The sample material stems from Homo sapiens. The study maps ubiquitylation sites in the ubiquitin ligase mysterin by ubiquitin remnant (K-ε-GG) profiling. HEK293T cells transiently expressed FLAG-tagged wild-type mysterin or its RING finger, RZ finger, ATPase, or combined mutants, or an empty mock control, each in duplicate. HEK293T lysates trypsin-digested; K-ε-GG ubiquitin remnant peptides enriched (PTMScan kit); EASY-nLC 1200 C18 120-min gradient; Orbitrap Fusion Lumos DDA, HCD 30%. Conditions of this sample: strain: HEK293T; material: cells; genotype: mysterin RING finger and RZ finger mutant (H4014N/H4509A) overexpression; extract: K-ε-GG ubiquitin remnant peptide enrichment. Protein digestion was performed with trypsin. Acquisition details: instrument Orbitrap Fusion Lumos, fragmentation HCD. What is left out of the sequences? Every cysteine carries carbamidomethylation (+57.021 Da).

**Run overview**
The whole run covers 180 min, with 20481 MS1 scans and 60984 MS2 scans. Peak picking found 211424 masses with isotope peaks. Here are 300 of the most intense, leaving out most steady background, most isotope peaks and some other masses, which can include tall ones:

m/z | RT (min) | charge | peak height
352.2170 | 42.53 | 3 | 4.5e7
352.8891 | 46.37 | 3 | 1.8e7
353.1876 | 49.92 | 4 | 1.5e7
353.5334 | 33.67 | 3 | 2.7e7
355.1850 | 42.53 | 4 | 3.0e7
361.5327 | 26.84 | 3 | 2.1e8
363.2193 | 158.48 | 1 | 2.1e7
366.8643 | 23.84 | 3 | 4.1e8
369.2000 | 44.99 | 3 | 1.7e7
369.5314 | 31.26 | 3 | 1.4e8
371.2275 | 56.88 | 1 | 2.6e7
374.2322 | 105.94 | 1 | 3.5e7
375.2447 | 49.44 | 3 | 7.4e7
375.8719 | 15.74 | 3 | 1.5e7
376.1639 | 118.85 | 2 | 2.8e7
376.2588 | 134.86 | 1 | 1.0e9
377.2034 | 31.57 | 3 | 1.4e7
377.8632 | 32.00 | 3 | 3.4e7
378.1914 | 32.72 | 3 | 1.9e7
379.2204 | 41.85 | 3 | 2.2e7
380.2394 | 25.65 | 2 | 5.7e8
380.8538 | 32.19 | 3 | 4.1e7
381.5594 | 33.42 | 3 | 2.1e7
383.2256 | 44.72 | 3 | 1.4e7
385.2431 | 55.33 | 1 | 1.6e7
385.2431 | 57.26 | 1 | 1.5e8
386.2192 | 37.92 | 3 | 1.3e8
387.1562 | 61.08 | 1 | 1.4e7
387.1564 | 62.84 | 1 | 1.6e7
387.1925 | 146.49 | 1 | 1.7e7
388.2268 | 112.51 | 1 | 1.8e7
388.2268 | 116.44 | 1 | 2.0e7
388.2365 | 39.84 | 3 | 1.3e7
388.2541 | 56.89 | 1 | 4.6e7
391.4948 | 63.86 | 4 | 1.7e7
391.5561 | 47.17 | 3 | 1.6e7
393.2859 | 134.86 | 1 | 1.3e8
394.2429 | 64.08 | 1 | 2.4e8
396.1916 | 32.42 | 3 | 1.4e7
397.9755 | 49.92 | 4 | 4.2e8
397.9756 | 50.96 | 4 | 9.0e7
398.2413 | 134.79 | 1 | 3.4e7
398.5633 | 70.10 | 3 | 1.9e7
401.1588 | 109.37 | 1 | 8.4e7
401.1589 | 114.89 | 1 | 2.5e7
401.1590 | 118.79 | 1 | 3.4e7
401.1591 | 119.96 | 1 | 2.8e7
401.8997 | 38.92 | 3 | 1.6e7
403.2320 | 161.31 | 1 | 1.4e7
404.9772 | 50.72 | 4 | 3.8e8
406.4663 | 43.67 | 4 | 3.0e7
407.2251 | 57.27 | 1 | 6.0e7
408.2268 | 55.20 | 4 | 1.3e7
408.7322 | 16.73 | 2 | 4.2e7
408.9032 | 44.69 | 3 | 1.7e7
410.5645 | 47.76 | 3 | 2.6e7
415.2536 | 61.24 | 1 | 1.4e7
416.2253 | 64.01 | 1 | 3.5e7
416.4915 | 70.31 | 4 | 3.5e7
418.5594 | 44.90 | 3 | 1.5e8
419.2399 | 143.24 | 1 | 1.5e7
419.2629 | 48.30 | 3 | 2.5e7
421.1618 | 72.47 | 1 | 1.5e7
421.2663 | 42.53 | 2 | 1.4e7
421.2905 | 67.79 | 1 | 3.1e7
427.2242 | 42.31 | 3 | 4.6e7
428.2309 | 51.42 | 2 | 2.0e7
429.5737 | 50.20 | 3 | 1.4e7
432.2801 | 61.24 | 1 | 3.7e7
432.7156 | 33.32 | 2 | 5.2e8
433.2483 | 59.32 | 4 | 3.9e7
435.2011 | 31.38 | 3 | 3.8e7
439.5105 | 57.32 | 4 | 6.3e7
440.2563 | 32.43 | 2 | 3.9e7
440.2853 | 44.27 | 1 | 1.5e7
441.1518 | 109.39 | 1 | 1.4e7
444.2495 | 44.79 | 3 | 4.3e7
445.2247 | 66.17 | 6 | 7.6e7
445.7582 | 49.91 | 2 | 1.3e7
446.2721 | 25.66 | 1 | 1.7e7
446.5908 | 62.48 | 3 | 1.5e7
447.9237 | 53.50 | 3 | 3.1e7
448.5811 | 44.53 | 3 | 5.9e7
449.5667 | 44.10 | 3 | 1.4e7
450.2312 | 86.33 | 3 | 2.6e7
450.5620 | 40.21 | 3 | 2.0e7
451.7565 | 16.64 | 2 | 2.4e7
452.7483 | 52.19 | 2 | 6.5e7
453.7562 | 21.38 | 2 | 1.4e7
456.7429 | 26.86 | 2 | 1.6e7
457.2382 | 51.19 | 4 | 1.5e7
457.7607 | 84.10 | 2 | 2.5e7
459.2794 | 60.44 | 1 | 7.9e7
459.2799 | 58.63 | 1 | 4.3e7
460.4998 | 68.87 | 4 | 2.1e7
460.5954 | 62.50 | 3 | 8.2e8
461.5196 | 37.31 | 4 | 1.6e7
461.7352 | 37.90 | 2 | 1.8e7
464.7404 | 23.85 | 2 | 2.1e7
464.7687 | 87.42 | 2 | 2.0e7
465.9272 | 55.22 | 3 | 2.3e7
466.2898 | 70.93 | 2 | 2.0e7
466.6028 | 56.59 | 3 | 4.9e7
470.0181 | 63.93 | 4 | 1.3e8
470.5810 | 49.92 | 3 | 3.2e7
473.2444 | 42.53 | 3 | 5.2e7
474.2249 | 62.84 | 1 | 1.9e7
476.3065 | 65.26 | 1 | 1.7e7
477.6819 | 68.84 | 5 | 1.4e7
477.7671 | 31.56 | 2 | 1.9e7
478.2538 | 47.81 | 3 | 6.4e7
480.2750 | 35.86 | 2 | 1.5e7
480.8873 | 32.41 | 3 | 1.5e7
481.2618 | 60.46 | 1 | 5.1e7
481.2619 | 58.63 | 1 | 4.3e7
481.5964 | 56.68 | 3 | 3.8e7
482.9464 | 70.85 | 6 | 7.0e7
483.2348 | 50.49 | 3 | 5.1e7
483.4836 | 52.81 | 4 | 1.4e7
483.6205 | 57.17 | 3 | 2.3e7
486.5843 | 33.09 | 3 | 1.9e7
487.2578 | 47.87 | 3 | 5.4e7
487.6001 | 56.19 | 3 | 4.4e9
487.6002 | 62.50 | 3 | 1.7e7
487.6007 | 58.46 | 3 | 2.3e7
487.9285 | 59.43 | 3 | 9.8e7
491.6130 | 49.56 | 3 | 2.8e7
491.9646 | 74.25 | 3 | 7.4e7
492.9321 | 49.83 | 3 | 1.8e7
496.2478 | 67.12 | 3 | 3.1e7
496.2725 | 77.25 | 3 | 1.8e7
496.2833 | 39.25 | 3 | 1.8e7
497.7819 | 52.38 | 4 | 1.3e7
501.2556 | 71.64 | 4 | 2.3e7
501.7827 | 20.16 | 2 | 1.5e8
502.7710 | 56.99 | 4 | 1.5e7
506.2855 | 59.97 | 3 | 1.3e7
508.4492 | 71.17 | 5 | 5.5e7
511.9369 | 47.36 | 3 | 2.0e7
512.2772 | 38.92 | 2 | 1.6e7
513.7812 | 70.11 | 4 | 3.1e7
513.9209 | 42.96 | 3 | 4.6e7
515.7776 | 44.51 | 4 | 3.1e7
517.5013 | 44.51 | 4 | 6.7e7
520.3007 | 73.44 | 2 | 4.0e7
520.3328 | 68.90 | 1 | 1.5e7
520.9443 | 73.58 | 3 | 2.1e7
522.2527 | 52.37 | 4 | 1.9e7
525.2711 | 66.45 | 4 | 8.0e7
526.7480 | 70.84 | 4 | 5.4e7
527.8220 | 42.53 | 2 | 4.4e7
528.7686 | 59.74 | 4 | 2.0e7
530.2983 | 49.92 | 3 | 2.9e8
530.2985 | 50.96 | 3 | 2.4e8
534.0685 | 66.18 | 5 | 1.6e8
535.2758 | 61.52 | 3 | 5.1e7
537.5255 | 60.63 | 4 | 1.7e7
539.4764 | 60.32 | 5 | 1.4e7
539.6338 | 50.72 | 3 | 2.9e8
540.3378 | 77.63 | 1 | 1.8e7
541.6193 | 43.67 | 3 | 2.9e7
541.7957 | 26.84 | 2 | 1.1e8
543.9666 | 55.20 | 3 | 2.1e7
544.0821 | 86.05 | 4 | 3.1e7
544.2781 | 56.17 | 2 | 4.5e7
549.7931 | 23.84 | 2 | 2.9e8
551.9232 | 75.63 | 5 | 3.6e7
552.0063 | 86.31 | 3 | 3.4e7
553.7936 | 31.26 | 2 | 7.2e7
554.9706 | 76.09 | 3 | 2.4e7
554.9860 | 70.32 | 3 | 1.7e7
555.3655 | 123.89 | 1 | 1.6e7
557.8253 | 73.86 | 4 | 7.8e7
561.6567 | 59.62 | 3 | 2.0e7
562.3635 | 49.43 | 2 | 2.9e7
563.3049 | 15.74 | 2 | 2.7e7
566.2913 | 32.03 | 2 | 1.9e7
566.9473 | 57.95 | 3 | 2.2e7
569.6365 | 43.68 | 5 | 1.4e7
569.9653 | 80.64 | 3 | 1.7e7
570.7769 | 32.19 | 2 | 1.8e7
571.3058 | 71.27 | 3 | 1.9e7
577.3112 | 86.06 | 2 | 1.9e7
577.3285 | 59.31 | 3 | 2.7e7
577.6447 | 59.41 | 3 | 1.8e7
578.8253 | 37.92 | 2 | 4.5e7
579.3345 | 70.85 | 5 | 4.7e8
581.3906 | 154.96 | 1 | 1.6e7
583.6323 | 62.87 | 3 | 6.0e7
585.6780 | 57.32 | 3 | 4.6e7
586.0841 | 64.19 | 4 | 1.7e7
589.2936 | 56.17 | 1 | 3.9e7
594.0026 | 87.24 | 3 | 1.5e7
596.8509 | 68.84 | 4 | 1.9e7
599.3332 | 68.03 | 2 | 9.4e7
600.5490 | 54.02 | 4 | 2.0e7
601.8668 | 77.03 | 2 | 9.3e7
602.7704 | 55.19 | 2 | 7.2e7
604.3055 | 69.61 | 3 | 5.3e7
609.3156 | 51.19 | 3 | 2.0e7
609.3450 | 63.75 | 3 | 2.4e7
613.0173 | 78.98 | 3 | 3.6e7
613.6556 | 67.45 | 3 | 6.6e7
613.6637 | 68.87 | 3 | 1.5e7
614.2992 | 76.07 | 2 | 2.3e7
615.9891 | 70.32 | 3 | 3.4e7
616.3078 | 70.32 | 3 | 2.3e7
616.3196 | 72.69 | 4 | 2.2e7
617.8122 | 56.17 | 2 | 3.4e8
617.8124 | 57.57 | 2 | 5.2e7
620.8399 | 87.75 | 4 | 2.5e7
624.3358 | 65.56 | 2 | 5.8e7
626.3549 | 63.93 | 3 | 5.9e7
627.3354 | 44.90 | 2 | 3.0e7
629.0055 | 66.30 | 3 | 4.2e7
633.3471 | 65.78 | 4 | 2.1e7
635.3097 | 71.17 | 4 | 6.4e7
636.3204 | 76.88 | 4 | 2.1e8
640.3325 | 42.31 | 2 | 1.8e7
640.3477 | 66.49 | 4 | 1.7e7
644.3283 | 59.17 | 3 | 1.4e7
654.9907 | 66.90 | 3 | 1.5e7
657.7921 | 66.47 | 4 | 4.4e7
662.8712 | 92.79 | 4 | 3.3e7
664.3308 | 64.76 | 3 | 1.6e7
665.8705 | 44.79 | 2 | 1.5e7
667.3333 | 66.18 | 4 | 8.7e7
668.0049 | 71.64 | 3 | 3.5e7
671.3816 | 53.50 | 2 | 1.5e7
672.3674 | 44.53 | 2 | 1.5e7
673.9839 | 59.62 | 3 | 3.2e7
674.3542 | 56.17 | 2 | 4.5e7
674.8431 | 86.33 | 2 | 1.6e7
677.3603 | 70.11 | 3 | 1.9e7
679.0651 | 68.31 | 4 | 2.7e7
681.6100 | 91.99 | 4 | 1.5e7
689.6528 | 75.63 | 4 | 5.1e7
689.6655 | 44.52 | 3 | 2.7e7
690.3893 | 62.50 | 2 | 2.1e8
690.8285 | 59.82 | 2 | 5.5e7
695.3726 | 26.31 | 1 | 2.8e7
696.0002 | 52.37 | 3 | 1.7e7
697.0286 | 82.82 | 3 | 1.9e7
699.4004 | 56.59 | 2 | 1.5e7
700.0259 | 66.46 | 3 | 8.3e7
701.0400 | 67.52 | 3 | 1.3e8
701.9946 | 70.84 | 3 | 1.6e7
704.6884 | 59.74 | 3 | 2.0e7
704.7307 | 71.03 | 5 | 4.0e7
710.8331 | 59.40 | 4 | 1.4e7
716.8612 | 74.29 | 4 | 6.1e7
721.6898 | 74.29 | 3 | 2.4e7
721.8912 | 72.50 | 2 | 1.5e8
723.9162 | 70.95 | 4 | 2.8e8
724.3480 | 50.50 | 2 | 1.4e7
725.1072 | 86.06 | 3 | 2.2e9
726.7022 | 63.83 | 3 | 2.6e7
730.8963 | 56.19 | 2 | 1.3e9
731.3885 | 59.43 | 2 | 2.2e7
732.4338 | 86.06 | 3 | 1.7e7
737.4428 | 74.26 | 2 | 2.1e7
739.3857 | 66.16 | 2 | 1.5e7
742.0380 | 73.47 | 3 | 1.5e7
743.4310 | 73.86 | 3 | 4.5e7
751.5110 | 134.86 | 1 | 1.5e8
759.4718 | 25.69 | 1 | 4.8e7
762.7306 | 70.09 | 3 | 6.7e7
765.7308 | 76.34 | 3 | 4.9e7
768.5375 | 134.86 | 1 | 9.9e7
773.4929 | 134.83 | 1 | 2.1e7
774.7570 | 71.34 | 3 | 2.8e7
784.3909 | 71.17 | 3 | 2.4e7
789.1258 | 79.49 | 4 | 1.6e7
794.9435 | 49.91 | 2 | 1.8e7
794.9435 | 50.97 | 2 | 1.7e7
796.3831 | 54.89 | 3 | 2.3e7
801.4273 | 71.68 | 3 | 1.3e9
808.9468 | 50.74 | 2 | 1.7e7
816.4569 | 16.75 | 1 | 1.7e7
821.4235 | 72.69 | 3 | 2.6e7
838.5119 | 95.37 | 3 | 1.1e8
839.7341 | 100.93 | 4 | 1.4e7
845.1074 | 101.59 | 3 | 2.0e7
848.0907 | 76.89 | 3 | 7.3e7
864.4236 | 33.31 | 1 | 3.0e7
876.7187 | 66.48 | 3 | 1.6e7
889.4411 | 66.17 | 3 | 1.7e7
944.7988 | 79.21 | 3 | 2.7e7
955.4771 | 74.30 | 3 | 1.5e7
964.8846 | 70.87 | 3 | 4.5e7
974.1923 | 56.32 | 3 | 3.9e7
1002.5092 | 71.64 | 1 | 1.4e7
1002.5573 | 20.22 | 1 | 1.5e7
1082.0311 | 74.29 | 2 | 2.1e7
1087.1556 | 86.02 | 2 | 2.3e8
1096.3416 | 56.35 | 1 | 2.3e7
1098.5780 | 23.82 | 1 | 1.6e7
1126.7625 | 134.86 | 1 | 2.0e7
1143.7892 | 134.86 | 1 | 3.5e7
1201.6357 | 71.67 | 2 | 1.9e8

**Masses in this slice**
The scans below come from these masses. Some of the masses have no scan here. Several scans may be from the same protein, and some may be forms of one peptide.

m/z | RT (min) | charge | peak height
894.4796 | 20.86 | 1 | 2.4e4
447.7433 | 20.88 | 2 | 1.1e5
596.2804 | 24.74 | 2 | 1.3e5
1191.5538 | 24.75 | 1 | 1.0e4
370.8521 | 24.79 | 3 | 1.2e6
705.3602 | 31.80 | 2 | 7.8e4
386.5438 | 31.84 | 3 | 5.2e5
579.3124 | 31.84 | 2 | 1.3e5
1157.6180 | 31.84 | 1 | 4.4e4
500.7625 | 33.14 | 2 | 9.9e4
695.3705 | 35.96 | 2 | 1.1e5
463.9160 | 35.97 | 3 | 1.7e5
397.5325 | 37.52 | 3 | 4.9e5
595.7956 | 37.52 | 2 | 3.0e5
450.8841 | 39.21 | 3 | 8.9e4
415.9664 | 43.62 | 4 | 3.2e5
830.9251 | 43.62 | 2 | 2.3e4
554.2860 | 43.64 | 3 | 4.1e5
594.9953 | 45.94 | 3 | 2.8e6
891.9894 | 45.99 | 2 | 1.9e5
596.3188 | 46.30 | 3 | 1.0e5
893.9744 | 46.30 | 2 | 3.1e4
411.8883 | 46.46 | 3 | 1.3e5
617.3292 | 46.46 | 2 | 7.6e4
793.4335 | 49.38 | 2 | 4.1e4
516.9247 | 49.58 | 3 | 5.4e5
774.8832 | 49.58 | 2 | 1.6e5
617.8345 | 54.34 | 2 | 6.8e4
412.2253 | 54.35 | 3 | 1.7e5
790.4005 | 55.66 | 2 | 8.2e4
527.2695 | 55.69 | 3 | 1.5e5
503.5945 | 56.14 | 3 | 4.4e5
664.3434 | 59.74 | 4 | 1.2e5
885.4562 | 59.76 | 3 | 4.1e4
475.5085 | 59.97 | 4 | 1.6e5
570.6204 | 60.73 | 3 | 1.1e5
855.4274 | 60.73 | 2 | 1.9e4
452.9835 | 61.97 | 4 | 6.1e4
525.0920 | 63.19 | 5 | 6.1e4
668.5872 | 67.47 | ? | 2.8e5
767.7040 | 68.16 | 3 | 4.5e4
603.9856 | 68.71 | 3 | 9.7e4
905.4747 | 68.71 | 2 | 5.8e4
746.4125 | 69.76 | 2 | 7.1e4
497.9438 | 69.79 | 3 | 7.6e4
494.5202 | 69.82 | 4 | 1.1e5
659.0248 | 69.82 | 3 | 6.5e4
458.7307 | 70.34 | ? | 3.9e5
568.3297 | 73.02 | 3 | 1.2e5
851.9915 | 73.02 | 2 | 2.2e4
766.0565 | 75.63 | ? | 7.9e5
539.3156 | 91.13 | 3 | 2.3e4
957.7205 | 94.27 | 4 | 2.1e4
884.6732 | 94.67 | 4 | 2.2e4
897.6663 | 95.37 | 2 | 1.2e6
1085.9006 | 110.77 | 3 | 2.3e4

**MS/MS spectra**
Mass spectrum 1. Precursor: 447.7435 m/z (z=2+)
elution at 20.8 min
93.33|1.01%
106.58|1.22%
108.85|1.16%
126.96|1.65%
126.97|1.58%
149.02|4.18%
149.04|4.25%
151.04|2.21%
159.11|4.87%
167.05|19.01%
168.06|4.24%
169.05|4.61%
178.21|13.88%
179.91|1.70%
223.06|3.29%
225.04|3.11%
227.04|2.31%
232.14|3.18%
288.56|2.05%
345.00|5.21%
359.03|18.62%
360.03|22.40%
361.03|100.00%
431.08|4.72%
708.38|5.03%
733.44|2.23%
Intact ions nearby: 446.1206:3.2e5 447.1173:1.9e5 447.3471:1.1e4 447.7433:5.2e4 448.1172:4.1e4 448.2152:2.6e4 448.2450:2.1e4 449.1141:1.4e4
Peak annotations: 232.14 is y2, 708.38 is y7, 159.11 is a2
Putative peptide: VSKGGSFGR
Confidence: highly likely, 90%

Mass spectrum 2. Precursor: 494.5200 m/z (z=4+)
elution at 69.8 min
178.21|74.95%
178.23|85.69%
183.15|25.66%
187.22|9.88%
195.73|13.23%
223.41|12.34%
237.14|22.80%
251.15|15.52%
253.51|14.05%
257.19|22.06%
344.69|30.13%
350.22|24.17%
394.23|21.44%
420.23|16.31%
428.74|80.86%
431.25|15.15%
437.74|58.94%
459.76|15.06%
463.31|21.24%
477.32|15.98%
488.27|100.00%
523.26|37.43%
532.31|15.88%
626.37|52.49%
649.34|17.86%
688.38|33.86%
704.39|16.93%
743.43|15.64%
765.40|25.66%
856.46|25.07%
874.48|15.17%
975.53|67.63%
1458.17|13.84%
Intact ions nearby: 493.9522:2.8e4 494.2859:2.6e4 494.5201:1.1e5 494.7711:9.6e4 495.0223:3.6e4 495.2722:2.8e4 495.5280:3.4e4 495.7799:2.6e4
Peak annotations: 523.26 is y4, 765.40 is y5, 975.53 is y7, 488.27 is y7++, 237.14 is b2, 350.22 is b3, 463.31 is b4, 626.37 is b5
Putative peptide: VHILYVGSMPLK[GG]NSFR
Confidence: highly likely, 90%

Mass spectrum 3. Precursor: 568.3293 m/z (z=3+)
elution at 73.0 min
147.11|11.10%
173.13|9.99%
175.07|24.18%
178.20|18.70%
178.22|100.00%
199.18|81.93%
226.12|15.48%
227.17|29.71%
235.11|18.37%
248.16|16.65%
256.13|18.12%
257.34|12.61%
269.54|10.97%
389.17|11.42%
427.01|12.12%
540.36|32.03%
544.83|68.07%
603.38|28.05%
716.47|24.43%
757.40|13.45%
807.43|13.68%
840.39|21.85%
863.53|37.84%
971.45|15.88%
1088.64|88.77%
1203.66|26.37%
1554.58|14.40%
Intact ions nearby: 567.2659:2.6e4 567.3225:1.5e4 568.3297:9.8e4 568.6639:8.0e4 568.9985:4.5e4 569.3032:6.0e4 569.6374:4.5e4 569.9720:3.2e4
Peak annotations: 147.11 is y1, 248.16 is y2, 603.38 is y4, 716.47 is y5, 863.53 is y6, 1088.64 is y8, 544.83 is y8++, 1203.66 is y9, 227.17 is b2, 199.18 is a2, 175.07 is int. SS, 226.12 is int. PQ, 389.17 is int. SSVD
Putative peptide: LISSVDPQFLK[GG]LTK
Confidence: almost certain, 99%

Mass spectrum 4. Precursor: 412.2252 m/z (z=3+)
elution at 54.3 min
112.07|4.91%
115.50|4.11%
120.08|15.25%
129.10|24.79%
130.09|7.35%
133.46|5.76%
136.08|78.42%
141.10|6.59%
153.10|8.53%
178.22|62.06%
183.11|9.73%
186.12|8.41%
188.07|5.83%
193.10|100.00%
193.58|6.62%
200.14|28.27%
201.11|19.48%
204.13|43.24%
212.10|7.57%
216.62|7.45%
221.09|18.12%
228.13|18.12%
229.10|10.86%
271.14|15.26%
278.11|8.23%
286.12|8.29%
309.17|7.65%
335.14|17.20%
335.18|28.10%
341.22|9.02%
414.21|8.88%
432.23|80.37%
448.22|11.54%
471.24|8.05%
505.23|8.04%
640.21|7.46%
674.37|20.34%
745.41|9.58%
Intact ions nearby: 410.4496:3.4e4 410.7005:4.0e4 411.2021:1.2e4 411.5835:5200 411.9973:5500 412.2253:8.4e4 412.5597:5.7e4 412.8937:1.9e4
Peak annotations: 204.13 is y2, 335.18 is y3, 432.23 is y4, 216.62 is y4++, 674.37 is y5, 221.09 is b2, 335.14 is b3, 448.22 is b4, 129.10 is y1-H2O, 130.09 is y1-NH3, 186.12 is y2-H2O, 414.21 is y4-H2O, 193.10 is a2, 200.14 is int. NL-CO, 201.11 is int. PM-CO, 228.13 is int. NL, 229.10 is int. PM, 278.11 is int. YN, 286.12 is int. PMG, 341.22 is int. NLL, 471.24 is int. K[GG]PM, 136.08 is imm. Y
Putative peptide: GYNLLK[GG]PMGK
Confidence: almost certain, 99%

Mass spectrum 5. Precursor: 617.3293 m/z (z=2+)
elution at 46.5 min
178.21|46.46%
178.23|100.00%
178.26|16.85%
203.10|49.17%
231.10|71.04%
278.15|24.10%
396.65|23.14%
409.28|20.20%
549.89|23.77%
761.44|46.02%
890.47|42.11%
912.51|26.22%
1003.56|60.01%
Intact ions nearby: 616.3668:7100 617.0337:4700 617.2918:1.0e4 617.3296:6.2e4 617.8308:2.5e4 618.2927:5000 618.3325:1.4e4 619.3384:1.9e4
Peak annotations: 278.15 is y2, 761.44 is y5, 890.47 is y6, 1003.56 is y7, 231.10 is b2, 203.10 is a2
Putative peptide: TEIEK[GG]LQMK
Confidence: almost certain, 98%

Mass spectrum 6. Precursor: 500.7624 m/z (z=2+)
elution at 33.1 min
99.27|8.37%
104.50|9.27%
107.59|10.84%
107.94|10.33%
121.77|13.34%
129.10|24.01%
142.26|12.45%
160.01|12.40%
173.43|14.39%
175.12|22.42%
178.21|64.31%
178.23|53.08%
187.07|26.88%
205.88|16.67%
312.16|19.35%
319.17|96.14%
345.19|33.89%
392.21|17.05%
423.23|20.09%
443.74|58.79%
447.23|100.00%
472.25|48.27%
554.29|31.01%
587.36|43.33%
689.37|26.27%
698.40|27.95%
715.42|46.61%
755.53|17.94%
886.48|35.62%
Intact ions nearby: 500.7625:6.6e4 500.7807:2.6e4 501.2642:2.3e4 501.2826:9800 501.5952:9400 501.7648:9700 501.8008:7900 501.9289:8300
Peak annotations: 175.12 is y1, 319.17 is y3, 447.23 is y4, 689.37 is y5, 345.19 is y5++, 312.16 is b3, 554.29 is b4
Putative peptide: [Gln->pyro-Glu]-QSLK[GG]QGSR
Confidence: almost certain, 99%

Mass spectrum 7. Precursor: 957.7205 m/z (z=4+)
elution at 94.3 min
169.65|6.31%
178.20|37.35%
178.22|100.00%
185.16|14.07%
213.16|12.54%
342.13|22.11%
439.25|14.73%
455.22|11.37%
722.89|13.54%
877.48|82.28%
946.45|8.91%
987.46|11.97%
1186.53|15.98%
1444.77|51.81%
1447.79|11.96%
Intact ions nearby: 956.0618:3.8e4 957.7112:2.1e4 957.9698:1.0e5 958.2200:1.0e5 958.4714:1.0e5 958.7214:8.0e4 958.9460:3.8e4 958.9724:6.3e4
Peak annotations: 877.48 is y6, 439.25 is y6++, 1444.77 is y11, 722.89 is y11++, 213.16 is b2, 987.46 is b18-NH3++, 185.16 is a2, 342.13 is int. PED, 455.22 is int. PEDL
Putative peptide: LVYVCDPVLGDKWDGEGSMYVPEDLLPVYK[GG]EK
Confidence: about even, 50%
Not ruled out: LVYVCDPVLGDKWDGEGSMYVPEDLLPVYKEK[GG] [less likely, 10%]

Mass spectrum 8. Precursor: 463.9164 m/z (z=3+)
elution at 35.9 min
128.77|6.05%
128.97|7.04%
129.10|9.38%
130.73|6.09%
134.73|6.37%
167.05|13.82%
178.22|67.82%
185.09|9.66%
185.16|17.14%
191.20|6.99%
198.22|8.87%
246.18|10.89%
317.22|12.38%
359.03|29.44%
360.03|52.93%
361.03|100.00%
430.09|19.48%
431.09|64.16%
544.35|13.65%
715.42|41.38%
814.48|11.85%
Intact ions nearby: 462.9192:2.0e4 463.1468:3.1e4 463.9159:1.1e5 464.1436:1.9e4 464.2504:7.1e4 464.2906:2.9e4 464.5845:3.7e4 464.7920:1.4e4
Peak annotations: 246.18 is y2, 317.22 is y3, 544.35 is y5, 185.09 is b2, 129.10 is y1-H2O
Putative peptide: SPASSSSK[GG]NLAVK
Confidence: highly likely, 90%

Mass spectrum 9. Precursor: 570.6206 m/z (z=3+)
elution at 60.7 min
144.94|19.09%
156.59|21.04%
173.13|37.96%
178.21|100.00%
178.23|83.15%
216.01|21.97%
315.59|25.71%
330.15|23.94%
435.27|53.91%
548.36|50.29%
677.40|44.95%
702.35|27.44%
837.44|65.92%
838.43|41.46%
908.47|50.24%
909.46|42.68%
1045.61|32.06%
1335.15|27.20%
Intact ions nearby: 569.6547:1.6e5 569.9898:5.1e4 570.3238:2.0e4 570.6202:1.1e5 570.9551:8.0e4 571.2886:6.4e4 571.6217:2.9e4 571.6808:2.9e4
Peak annotations: 435.27 is y3, 548.36 is y4, 677.40 is y5, 837.44 is y6, 908.47 is y7
Putative peptide: LGQCTK[GG]ACELFLR
Confidence: highly likely, 90%

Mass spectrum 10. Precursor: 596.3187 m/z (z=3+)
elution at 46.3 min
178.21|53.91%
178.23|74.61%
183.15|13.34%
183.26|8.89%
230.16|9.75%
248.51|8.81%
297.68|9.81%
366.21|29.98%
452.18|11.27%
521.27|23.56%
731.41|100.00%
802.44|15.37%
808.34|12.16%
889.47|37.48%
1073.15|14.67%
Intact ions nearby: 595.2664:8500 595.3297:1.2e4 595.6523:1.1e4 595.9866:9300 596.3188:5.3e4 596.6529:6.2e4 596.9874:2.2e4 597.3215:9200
Peak annotations: 521.27 is y5, 731.41 is y7, 366.21 is y7++, 802.44 is y8, 889.47 is y9
Putative peptide: ASAK[GG]AQNLSAPITSASR
Confidence: highly likely, 90%

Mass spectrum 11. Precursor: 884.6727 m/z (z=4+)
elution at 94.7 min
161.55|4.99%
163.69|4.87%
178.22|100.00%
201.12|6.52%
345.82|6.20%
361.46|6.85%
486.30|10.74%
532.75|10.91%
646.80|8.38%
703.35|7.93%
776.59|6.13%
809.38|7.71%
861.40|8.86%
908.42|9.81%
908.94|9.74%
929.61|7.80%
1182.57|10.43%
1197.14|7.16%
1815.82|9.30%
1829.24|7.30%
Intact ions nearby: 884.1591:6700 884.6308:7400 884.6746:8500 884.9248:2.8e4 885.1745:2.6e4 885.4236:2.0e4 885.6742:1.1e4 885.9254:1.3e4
Peak annotations: 486.30 is y4, 809.38 is y6, 1182.57 is y8, 1815.82 is y13, 908.42 is y13++, 532.75 is b8++, 646.80 is b10++, 703.35 is b11++
Putative peptide: YHQHLQEQLDLDLSPLEYMMK[GG]CYPEIK
Confidence: highly likely, 90%

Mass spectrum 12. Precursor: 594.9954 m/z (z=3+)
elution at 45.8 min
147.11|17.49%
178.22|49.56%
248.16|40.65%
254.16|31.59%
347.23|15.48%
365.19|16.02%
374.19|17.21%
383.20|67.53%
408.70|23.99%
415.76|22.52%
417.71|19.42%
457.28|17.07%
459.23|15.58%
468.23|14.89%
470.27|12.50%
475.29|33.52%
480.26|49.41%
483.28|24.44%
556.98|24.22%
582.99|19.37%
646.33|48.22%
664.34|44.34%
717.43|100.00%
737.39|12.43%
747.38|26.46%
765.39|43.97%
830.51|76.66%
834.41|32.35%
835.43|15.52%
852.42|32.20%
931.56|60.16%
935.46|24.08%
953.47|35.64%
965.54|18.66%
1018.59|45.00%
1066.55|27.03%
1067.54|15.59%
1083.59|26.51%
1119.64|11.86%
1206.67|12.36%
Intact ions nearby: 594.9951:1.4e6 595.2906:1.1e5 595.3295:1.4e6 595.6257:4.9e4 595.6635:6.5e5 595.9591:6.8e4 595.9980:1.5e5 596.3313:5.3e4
Peak annotations: 147.11 is y1, 248.16 is y2, 347.23 is y3, 475.29 is y4, 717.43 is y5, 830.51 is y6, 415.76 is y6++, 931.56 is y7, 1018.59 is y8, 1119.64 is y9, 1206.67 is y10, 254.16 is b2, 383.20 is b3, 480.26 is b4, 664.34 is b6, 765.39 is b7, 852.42 is b8, 953.47 is b9, 1066.55 is b10, 457.28 is y4-H2O, 365.19 is b3-H2O, 646.33 is b6-H2O, 747.38 is b7-H2O, 374.19 is b7-H2O++, 834.41 is b8-H2O, 417.71 is b8-H2O++, 935.46 is b9-H2O, 468.23 is b9-H2O++, 737.39 is a7, 470.27 is int. K[GG]QV
Putative peptide: RPEPPSTSTLK[GG]QVTK
Confidence: almost certain, 99%

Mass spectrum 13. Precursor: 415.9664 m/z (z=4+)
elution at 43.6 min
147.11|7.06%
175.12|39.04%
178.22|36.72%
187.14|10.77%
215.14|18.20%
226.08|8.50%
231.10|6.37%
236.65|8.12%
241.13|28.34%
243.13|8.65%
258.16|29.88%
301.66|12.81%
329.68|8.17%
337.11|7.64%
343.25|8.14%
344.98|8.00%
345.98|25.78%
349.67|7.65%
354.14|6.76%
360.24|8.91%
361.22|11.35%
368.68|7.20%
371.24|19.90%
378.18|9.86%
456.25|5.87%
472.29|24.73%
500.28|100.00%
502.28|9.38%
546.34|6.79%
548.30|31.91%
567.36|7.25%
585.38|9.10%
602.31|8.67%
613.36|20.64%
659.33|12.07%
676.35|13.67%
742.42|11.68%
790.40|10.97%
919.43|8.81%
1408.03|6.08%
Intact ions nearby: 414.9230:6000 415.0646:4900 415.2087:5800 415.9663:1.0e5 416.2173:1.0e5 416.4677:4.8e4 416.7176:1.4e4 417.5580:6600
Peak annotations: 175.12 is y1, 548.30 is y3, 676.35 is y4, 790.40 is y5, 919.43 is y6, 258.16 is b2, 371.24 is b3, 500.28 is b4, 613.36 is b5, 742.42 is b6, 659.33 is y4-NH3, 241.13 is b2-NH3, 343.25 is a3, 472.29 is a4, 215.14 is int. LE-CO, 243.13 is int. LE
Putative peptide: TRLELEENQMK[GG]R
Confidence: almost certain, 99%

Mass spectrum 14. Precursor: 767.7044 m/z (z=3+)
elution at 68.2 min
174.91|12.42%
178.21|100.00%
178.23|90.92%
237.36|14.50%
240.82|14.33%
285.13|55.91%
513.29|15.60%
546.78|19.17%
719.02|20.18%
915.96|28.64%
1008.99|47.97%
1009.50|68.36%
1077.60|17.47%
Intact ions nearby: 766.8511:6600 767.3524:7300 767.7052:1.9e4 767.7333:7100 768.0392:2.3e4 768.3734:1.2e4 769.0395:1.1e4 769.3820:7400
Peak annotations: 915.96 is y14++, 1008.99 is y15++, 285.13 is b2, 1009.50 is y15++ 13C
Putative peptide: FHWEQDQIAHMK[GG]NYIAR
Confidence: about even, 60%

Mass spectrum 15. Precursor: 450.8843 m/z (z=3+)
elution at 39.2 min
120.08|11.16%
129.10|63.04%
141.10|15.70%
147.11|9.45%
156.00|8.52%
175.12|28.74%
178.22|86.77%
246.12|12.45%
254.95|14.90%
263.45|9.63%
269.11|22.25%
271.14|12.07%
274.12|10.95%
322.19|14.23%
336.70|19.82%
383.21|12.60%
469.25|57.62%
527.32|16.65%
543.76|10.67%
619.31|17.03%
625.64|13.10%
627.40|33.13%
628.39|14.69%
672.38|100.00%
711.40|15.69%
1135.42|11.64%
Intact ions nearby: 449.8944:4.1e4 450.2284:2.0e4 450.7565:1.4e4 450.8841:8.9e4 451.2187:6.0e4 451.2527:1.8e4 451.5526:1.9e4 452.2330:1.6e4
Peak annotations: 175.12 is y1, 322.19 is y2, 469.25 is y3, 269.11 is b2, 120.08 is imm. F
Putative peptide: HMQNEK[GG]FFR
Confidence: almost certain, 99%

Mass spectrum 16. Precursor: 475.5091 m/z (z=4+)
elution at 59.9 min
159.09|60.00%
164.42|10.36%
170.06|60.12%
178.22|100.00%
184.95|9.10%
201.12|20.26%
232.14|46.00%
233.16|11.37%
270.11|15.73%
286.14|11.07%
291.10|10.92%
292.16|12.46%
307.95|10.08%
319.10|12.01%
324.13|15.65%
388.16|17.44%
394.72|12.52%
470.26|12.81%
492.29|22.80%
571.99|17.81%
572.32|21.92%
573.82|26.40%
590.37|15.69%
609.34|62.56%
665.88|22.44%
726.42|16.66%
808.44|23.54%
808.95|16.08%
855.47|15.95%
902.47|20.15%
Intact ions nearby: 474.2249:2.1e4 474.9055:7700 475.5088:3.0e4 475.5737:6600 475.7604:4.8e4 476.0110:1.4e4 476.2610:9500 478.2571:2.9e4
Peak annotations: 726.42 is y5, 855.47 is y6, 492.29 is y7++, 573.82 is y8++, 609.34 is y9++, 665.88 is y10++, 808.44 is y13++, 270.11 is int. PGD, 159.09 is imm. W
Putative peptide: WPGDILAYKEHLK[GG]SK
Confidence: more likely than not, 75%
Not ruled out: WPGDILAYKEHLKSK[GG] [less likely, 20%]

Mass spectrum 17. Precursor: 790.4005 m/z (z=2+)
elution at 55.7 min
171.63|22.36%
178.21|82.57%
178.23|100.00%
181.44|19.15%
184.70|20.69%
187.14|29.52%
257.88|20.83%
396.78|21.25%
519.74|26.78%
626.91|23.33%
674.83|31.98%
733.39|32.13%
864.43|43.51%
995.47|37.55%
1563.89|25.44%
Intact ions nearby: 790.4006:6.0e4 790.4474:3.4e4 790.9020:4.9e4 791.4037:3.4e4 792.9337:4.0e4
Peak annotations: 733.39 is y7, 864.43 is y8, 995.47 is y9, 674.83 is y11-NH3++, 187.14 is a2
Putative peptide: TLQK[GG]MMASGLTER
Confidence: highly likely, 90%

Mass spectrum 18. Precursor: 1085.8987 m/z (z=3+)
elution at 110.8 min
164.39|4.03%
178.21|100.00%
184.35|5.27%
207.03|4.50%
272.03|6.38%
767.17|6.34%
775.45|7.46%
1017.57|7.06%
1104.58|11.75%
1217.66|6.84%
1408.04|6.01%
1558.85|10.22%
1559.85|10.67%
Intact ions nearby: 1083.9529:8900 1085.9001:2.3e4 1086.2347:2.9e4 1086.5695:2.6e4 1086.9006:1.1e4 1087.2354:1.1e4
Peak annotations: 1017.57 is y8, 1104.58 is y9, 1217.66 is y10, 1558.85 is y13, 1559.85 is y13 13C
Putative peptide: LLGELDVGDSEENVQVLDLLSELK[GG]DVTAK
Confidence: about even, 55%

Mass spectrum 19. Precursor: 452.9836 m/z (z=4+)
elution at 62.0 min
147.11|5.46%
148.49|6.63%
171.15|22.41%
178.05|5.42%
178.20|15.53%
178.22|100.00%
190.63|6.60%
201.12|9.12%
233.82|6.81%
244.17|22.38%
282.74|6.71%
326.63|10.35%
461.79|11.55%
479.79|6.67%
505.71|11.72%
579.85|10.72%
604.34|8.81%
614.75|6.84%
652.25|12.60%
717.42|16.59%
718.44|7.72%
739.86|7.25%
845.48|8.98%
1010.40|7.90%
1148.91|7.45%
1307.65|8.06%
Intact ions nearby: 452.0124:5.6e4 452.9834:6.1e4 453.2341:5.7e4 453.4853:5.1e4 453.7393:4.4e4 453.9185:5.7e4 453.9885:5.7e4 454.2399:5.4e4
Peak annotations: 147.11 is y1, 244.17 is y2, 652.25 is b5, 326.63 is b5++, 505.71 is b8++
Putative peptide: DHHFDMINIK[GG]SIPK
Confidence: highly likely, 90%

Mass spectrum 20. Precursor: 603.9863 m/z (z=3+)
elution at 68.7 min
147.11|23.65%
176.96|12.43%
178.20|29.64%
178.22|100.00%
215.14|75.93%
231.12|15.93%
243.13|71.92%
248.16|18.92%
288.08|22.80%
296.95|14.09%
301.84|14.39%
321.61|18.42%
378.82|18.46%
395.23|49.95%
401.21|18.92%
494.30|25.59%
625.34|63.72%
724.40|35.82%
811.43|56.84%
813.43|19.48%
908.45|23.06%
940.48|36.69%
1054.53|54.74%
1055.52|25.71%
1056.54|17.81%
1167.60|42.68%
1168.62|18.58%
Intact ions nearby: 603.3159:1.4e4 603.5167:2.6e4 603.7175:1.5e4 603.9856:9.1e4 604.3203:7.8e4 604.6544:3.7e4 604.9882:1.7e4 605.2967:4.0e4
Peak annotations: 147.11 is y1, 248.16 is y2, 395.23 is y3, 494.30 is y4, 625.34 is y5, 724.40 is y6, 811.43 is y7, 940.48 is y8, 1054.53 is y9, 1167.60 is y10, 243.13 is b2, 215.14 is a2, 231.12 is int. VM, 401.21 is int. ASK[GG]
Putative peptide: LEASK[GG]LNESVMVFTK
Confidence: almost certain, 99%

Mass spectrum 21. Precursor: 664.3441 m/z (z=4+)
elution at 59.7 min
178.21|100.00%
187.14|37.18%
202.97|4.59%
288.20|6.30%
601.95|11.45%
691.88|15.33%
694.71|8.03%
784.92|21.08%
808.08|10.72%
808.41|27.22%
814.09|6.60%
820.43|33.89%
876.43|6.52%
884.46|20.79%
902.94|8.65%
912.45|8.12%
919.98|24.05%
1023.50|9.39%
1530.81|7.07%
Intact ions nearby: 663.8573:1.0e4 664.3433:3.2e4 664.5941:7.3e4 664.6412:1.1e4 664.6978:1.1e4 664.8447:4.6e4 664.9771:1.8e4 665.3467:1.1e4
Peak annotations: 288.20 is y2, 691.88 is y12++, 784.92 is y14++, 820.43 is y15++, 884.46 is y16++, 919.98 is y17++, 876.43 is b16-NH3++, 187.14 is a2
Putative peptide: TIQCAK[GG]AQAGEGVRPSPMQLELR
Confidence: highly likely, 90%

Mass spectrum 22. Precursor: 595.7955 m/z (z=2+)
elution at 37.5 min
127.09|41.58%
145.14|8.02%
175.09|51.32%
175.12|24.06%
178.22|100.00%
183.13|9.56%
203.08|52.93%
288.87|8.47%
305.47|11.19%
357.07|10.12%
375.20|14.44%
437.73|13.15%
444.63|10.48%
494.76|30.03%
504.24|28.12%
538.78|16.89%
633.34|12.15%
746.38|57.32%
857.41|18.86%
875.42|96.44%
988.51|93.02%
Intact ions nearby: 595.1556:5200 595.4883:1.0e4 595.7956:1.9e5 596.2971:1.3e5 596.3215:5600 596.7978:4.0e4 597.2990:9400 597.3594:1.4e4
Peak annotations: 175.12 is y1, 375.20 is y3, 504.24 is y4, 746.38 is y5, 875.42 is y6, 988.51 is y7, 494.76 is y7++, 203.08 is b2, 857.41 is y6-H2O, 175.09 is a2
Putative peptide: AMLEK[GG]EAER
Confidence: almost certain, 99%

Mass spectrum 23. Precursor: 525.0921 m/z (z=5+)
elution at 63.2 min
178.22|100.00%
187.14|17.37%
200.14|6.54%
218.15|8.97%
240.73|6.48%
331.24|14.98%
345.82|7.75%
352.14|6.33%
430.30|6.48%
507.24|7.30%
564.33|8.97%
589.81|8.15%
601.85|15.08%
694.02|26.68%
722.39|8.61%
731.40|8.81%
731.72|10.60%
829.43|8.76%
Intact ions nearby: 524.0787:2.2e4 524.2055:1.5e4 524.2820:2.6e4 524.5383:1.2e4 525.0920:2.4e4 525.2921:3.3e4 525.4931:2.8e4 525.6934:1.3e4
Peak annotations: 218.15 is y2, 331.24 is y3, 430.30 is y4, 601.85 is y11++, 200.14 is y2-H2O
Putative peptide: ATEK[GG]DKVEIYKSFRPGDIVLAK
Confidence: less likely, 20%
Not ruled out: ATEKDK[GG]VEIYKSFRPGDIVLAK [less likely, 20%]; ATEKDKVEIYK[GG]SFRPGDIVLAK [less likely, 20%]

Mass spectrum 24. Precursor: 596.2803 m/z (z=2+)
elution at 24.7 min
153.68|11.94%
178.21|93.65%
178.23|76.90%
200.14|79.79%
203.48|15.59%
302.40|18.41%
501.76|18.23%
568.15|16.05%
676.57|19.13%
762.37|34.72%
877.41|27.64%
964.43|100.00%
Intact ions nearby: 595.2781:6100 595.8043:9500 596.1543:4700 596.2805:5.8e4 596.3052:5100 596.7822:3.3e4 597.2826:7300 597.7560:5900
Peak annotations: 762.37 is y5, 877.41 is y6, 964.43 is y7, 200.14 is a2
Putative peptide: NLSDGQK[GG]CR
Confidence: highly likely, 90%

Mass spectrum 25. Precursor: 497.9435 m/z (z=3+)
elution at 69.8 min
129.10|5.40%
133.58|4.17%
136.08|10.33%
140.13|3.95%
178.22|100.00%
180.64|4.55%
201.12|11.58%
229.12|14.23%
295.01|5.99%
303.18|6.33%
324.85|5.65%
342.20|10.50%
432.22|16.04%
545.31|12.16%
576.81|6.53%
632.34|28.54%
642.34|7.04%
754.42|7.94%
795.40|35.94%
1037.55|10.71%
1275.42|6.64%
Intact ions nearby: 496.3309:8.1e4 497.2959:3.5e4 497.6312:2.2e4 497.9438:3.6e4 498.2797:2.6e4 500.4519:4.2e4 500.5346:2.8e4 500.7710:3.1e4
Peak annotations: 432.22 is y3, 545.31 is y4, 632.34 is y5, 795.40 is y6, 1037.55 is y7, 229.12 is b2, 342.20 is b3, 201.12 is a2, 136.08 is imm. Y
Putative peptide: LDLLK[GG]YSLEQR
Confidence: almost certain, 99%

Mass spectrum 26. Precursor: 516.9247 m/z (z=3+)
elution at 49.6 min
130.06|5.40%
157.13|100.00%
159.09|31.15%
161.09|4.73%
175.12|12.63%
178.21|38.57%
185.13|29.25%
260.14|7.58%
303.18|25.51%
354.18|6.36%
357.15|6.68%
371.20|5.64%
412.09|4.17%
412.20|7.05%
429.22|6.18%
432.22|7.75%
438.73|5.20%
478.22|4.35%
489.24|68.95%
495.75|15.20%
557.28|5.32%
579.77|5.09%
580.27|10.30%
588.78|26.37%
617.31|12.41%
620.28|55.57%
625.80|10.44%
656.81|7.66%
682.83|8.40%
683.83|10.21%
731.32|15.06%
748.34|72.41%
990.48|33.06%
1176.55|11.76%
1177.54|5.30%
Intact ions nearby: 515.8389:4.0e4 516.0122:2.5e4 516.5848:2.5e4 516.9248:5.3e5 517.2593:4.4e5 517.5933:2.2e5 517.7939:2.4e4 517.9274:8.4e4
Peak annotations: 175.12 is y1, 303.18 is y2, 432.22 is y3, 489.24 is y4, 620.28 is y5, 748.34 is y6, 990.48 is y7, 495.75 is y7++, 1176.55 is y8, 588.78 is y8++, 682.83 is y10++, 185.13 is b2, 731.32 is y6-NH3, 580.27 is y8-NH3++, 157.13 is a2, 371.20 is int. K[GG]Q, 429.22 is int. WK[GG], 557.28 is int. WK[GG]Q, 617.31 is int. STWK[GG], 159.09 is imm. W
Putative peptide: ALSTWK[GG]QMGEQR
Confidence: almost certain, 99%

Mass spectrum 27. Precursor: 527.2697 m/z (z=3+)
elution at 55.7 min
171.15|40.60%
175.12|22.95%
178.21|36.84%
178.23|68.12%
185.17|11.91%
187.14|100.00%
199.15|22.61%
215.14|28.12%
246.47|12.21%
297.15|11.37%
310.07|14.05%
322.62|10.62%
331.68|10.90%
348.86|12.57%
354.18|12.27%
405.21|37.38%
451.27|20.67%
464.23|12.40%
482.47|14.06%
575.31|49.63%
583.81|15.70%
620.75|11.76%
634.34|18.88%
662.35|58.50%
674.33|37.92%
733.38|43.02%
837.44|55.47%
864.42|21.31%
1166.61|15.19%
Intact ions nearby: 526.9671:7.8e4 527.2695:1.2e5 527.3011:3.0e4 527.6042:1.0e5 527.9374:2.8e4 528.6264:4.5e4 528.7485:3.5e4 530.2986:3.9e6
Peak annotations: 175.12 is y1, 405.21 is y3, 575.31 is y5, 662.35 is y6, 331.68 is y6++, 733.38 is y7, 864.42 is y8, 215.14 is b2, 674.33 is y11-H2O++, 187.14 is a2
Putative peptide: TLQK[GG]MMASGLTER
Confidence: almost certain, 99%

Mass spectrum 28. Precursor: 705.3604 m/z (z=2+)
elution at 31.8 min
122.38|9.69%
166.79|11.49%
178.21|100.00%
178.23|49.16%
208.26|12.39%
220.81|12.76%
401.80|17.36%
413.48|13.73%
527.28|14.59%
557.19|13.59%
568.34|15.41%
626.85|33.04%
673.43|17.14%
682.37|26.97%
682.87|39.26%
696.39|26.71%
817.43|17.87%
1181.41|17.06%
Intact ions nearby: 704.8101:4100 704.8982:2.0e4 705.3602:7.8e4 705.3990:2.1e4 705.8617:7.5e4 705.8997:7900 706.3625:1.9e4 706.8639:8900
Peak annotations: nothing assigned
Putative peptide: unknown

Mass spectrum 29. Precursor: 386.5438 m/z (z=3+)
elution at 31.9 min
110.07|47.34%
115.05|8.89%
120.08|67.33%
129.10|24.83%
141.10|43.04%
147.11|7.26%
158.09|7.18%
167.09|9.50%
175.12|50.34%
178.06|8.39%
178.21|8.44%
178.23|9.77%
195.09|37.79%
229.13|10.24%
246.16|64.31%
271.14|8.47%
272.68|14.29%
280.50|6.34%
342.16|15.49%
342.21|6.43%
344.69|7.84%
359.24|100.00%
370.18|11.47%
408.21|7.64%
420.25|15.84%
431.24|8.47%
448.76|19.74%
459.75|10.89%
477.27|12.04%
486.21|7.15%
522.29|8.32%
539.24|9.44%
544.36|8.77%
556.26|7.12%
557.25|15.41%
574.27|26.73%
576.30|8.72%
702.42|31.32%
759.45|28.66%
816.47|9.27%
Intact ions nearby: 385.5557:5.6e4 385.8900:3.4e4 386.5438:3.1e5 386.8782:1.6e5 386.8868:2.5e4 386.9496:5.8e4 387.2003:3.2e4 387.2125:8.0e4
Peak annotations: 175.12 is y1, 246.16 is y2, 359.24 is y3, 759.45 is y6, 816.47 is y7, 477.27 is y8++, 342.16 is b3, 486.21 is b5, 557.25 is b6, 158.09 is y1-NH3, 229.13 is y2-NH3, 342.21 is y3-NH3, 539.24 is b6-H2O, 167.09 is int. GH-CO, 195.09 is int. GH, 110.07 is imm. H, 120.08 is imm. F
Putative peptide: FGHGSAK[GG]LAR
Confidence: almost certain, 99%

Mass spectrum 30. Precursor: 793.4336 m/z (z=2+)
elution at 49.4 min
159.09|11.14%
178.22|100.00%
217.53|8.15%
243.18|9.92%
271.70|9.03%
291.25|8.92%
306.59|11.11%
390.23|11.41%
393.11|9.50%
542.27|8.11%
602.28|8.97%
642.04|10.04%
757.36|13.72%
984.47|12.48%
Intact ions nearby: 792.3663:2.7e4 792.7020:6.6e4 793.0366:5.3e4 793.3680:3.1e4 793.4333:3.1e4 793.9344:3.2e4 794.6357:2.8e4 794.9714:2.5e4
Peak annotations: 984.47 is y7, 542.27 is y8++, 390.23 is b3
Putative peptide: IIYIVHDEVK[GG]DK
Confidence: more likely than not, 80%
Not ruled out: IIYIVHDEVKDK[GG] [less likely, 10%]

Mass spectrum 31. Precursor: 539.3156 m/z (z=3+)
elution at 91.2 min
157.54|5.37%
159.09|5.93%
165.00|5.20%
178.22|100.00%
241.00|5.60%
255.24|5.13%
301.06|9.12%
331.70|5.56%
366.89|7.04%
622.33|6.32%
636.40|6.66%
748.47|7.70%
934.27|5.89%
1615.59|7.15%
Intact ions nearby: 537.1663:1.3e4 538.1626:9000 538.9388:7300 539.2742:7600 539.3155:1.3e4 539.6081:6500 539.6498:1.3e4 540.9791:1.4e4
Peak annotations: 636.40 is y9++, 622.33 is b9++
Putative peptide: ETNQLKRMK[GG]IIK
Confidence: less likely, 35%
Not ruled out: ETNQLK[GG]RMKIIK [less likely, 25%]

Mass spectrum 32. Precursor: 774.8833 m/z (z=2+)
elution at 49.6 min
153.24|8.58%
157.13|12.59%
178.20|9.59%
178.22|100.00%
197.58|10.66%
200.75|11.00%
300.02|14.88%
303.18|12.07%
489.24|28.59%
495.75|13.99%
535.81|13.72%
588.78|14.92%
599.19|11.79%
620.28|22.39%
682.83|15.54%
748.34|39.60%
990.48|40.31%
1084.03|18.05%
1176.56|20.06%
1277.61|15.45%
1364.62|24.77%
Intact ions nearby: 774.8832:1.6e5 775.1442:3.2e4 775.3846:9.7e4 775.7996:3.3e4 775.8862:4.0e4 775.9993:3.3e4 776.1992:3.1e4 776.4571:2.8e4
Same neutral mass as scan 26, in a different charge state and at about the same time. The peaks in common include scan 26's y2, y4, y5, y6, y7, y7++, y8 and y8++.
Peak annotations: 303.18 is y2, 489.24 is y4, 620.28 is y5, 748.34 is y6, 990.48 is y7, 495.75 is y7++, 1176.56 is y8, 588.78 is y8++, 1277.61 is y9, 157.13 is a2
Putative peptide: ALSTWK[GG]QMGEQR
Confidence: almost certain, 99%

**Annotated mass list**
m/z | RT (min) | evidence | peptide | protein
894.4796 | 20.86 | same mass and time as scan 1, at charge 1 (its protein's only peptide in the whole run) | VSKGGSFGR | OAS3 (rests on one peptide)
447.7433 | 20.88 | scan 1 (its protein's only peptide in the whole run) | VSKGGSFGR | OAS3 (rests on one peptide)
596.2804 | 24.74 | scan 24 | NLSDGQK[GG]CR | ABCF2
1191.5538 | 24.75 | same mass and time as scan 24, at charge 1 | NLSDGQK[GG]CR | ABCF2
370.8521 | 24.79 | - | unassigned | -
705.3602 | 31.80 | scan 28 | unassigned | -
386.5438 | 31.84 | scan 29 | FGHGSAK[GG]LAR | ABCF2
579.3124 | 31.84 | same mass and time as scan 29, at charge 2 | FGHGSAK[GG]LAR | ABCF2
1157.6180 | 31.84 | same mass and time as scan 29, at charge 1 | FGHGSAK[GG]LAR | ABCF2
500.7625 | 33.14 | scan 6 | [Gln->pyro-Glu]-QSLK[GG]QGSR | RAD18
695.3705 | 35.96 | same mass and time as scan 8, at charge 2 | SPASSSSK[GG]NLAVK | RAD18
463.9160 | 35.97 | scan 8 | SPASSSSK[GG]NLAVK | RAD18
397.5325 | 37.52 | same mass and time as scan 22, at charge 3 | AMLEK[GG]EAER | ABCF2
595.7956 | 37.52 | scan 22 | AMLEK[GG]EAER | ABCF2
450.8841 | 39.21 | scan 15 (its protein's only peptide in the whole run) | HMQNEK[GG]FFR | AHR (rests on one peptide)
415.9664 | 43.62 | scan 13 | TRLELEENQMK[GG]R | ABCF2
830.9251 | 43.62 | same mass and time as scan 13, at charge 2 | TRLELEENQMK[GG]R | ABCF2
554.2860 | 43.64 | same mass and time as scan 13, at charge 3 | TRLELEENQMK[GG]R | ABCF2
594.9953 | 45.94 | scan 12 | RPEPPSTSTLK[GG]QVTK | RAD18
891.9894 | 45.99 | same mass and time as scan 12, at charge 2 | RPEPPSTSTLK[GG]QVTK | RAD18
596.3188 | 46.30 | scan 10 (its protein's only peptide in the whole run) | ASAK[GG]AQNLSAPITSASR | ATAT1 (rests on one peptide)
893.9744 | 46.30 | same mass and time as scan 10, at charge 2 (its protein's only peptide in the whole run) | ASAK[GG]AQNLSAPITSASR | ATAT1 (rests on one peptide)
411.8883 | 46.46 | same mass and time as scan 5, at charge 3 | TEIEK[GG]LQMK | PSMA3
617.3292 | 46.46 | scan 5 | TEIEK[GG]LQMK | PSMA3
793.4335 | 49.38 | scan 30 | IIYIVHDEVK[GG]DK (site uncertain) | PSMA3
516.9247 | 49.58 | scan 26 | ALSTWK[GG]QMGEQR | PNP
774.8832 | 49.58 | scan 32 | ALSTWK[GG]QMGEQR | PNP
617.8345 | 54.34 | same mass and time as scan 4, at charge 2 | GYNLLK[GG]PMGK | VAT1
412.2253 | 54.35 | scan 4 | GYNLLK[GG]PMGK | VAT1
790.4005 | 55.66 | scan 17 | TLQK[GG]MMASGLTER | ABCF2
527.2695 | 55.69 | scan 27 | TLQK[GG]MMASGLTER | ABCF2
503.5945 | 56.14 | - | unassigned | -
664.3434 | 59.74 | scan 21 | TIQCAK[GG]AQAGEGVRPSPMQLELR | PDXK
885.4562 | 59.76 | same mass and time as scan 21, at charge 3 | TIQCAK[GG]AQAGEGVRPSPMQLELR | PDXK
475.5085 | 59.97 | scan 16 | WPGDILAYKEHLK[GG]SK (site uncertain) | ABCF2
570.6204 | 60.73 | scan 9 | LGQCTK[GG]ACELFLR | EXOC8
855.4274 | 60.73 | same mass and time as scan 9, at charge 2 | LGQCTK[GG]ACELFLR | EXOC8
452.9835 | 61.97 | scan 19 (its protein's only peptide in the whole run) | DHHFDMINIK[GG]SIPK | NDUFAF4 (rests on one peptide)
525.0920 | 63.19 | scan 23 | ATEK[GG]DKVEIYKSFRPGDIVLAK (only a guess) | EXOSC1, if the peptide is right
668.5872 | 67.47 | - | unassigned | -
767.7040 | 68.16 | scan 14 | FHWEQDQIAHMK[GG]NYIAR (uncertain) | ABCF2, if the peptide is right
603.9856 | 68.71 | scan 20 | LEASK[GG]LNESVMVFTK | RAD18
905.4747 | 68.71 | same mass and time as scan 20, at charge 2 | LEASK[GG]LNESVMVFTK | RAD18
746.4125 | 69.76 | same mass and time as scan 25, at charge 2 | LDLLK[GG]YSLEQR | PKN2
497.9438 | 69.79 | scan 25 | LDLLK[GG]YSLEQR | PKN2
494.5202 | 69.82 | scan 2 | VHILYVGSMPLK[GG]NSFR | EXOSC1
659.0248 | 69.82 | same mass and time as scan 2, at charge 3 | VHILYVGSMPLK[GG]NSFR | EXOSC1
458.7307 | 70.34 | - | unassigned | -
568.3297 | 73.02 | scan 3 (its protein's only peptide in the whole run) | LISSVDPQFLK[GG]LTK | PBDC1 (rests on one peptide)
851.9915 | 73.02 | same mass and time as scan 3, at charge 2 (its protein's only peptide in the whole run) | LISSVDPQFLK[GG]LTK | PBDC1 (rests on one peptide)
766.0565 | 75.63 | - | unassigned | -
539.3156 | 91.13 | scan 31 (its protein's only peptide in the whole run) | ETNQLKRMK[GG]IIK (only a guess) | RAPGEF2, if the peptide is right (rests on one peptide)
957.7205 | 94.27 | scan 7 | LVYVCDPVLGDKWDGEGSMYVPEDLLPVYK[GG]EK (uncertain) | PDXK, if the peptide is right
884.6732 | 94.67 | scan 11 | YHQHLQEQLDLDLSPLEYMMK[GG]CYPEIK | ABCF2
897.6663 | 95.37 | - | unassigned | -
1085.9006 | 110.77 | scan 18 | LLGELDVGDSEENVQVLDLLSELK[GG]DVTAK (uncertain) | HAUS8, if the peptide is right

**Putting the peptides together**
- Scans 5 and 30: 2 peptides of Proteasome subunit alpha type-3 (PSMA3, P25788). These scans cover residues 175-183 and 197-208 of its 255 residues.
- Scans 6, 8, 12 and 20: 4 peptides of E3 ubiquitin-protein ligase RAD18 (RAD18, Q9NS91). These scans cover residues 103-115, 124-131, 187-201 and 314-328 of its 495 residues.
- Scans 11, 13, 16, 17, 22, 24, 27 and 29: 7 peptides of ATP-binding cassette sub-family F member 2 (ABCF2, Q9UG63). These scans cover residues 170-178, 316-327, 345-354, 362-374, 465-491, 516-524 and 594-608 of its 623 residues. Scan 14 may belong here too.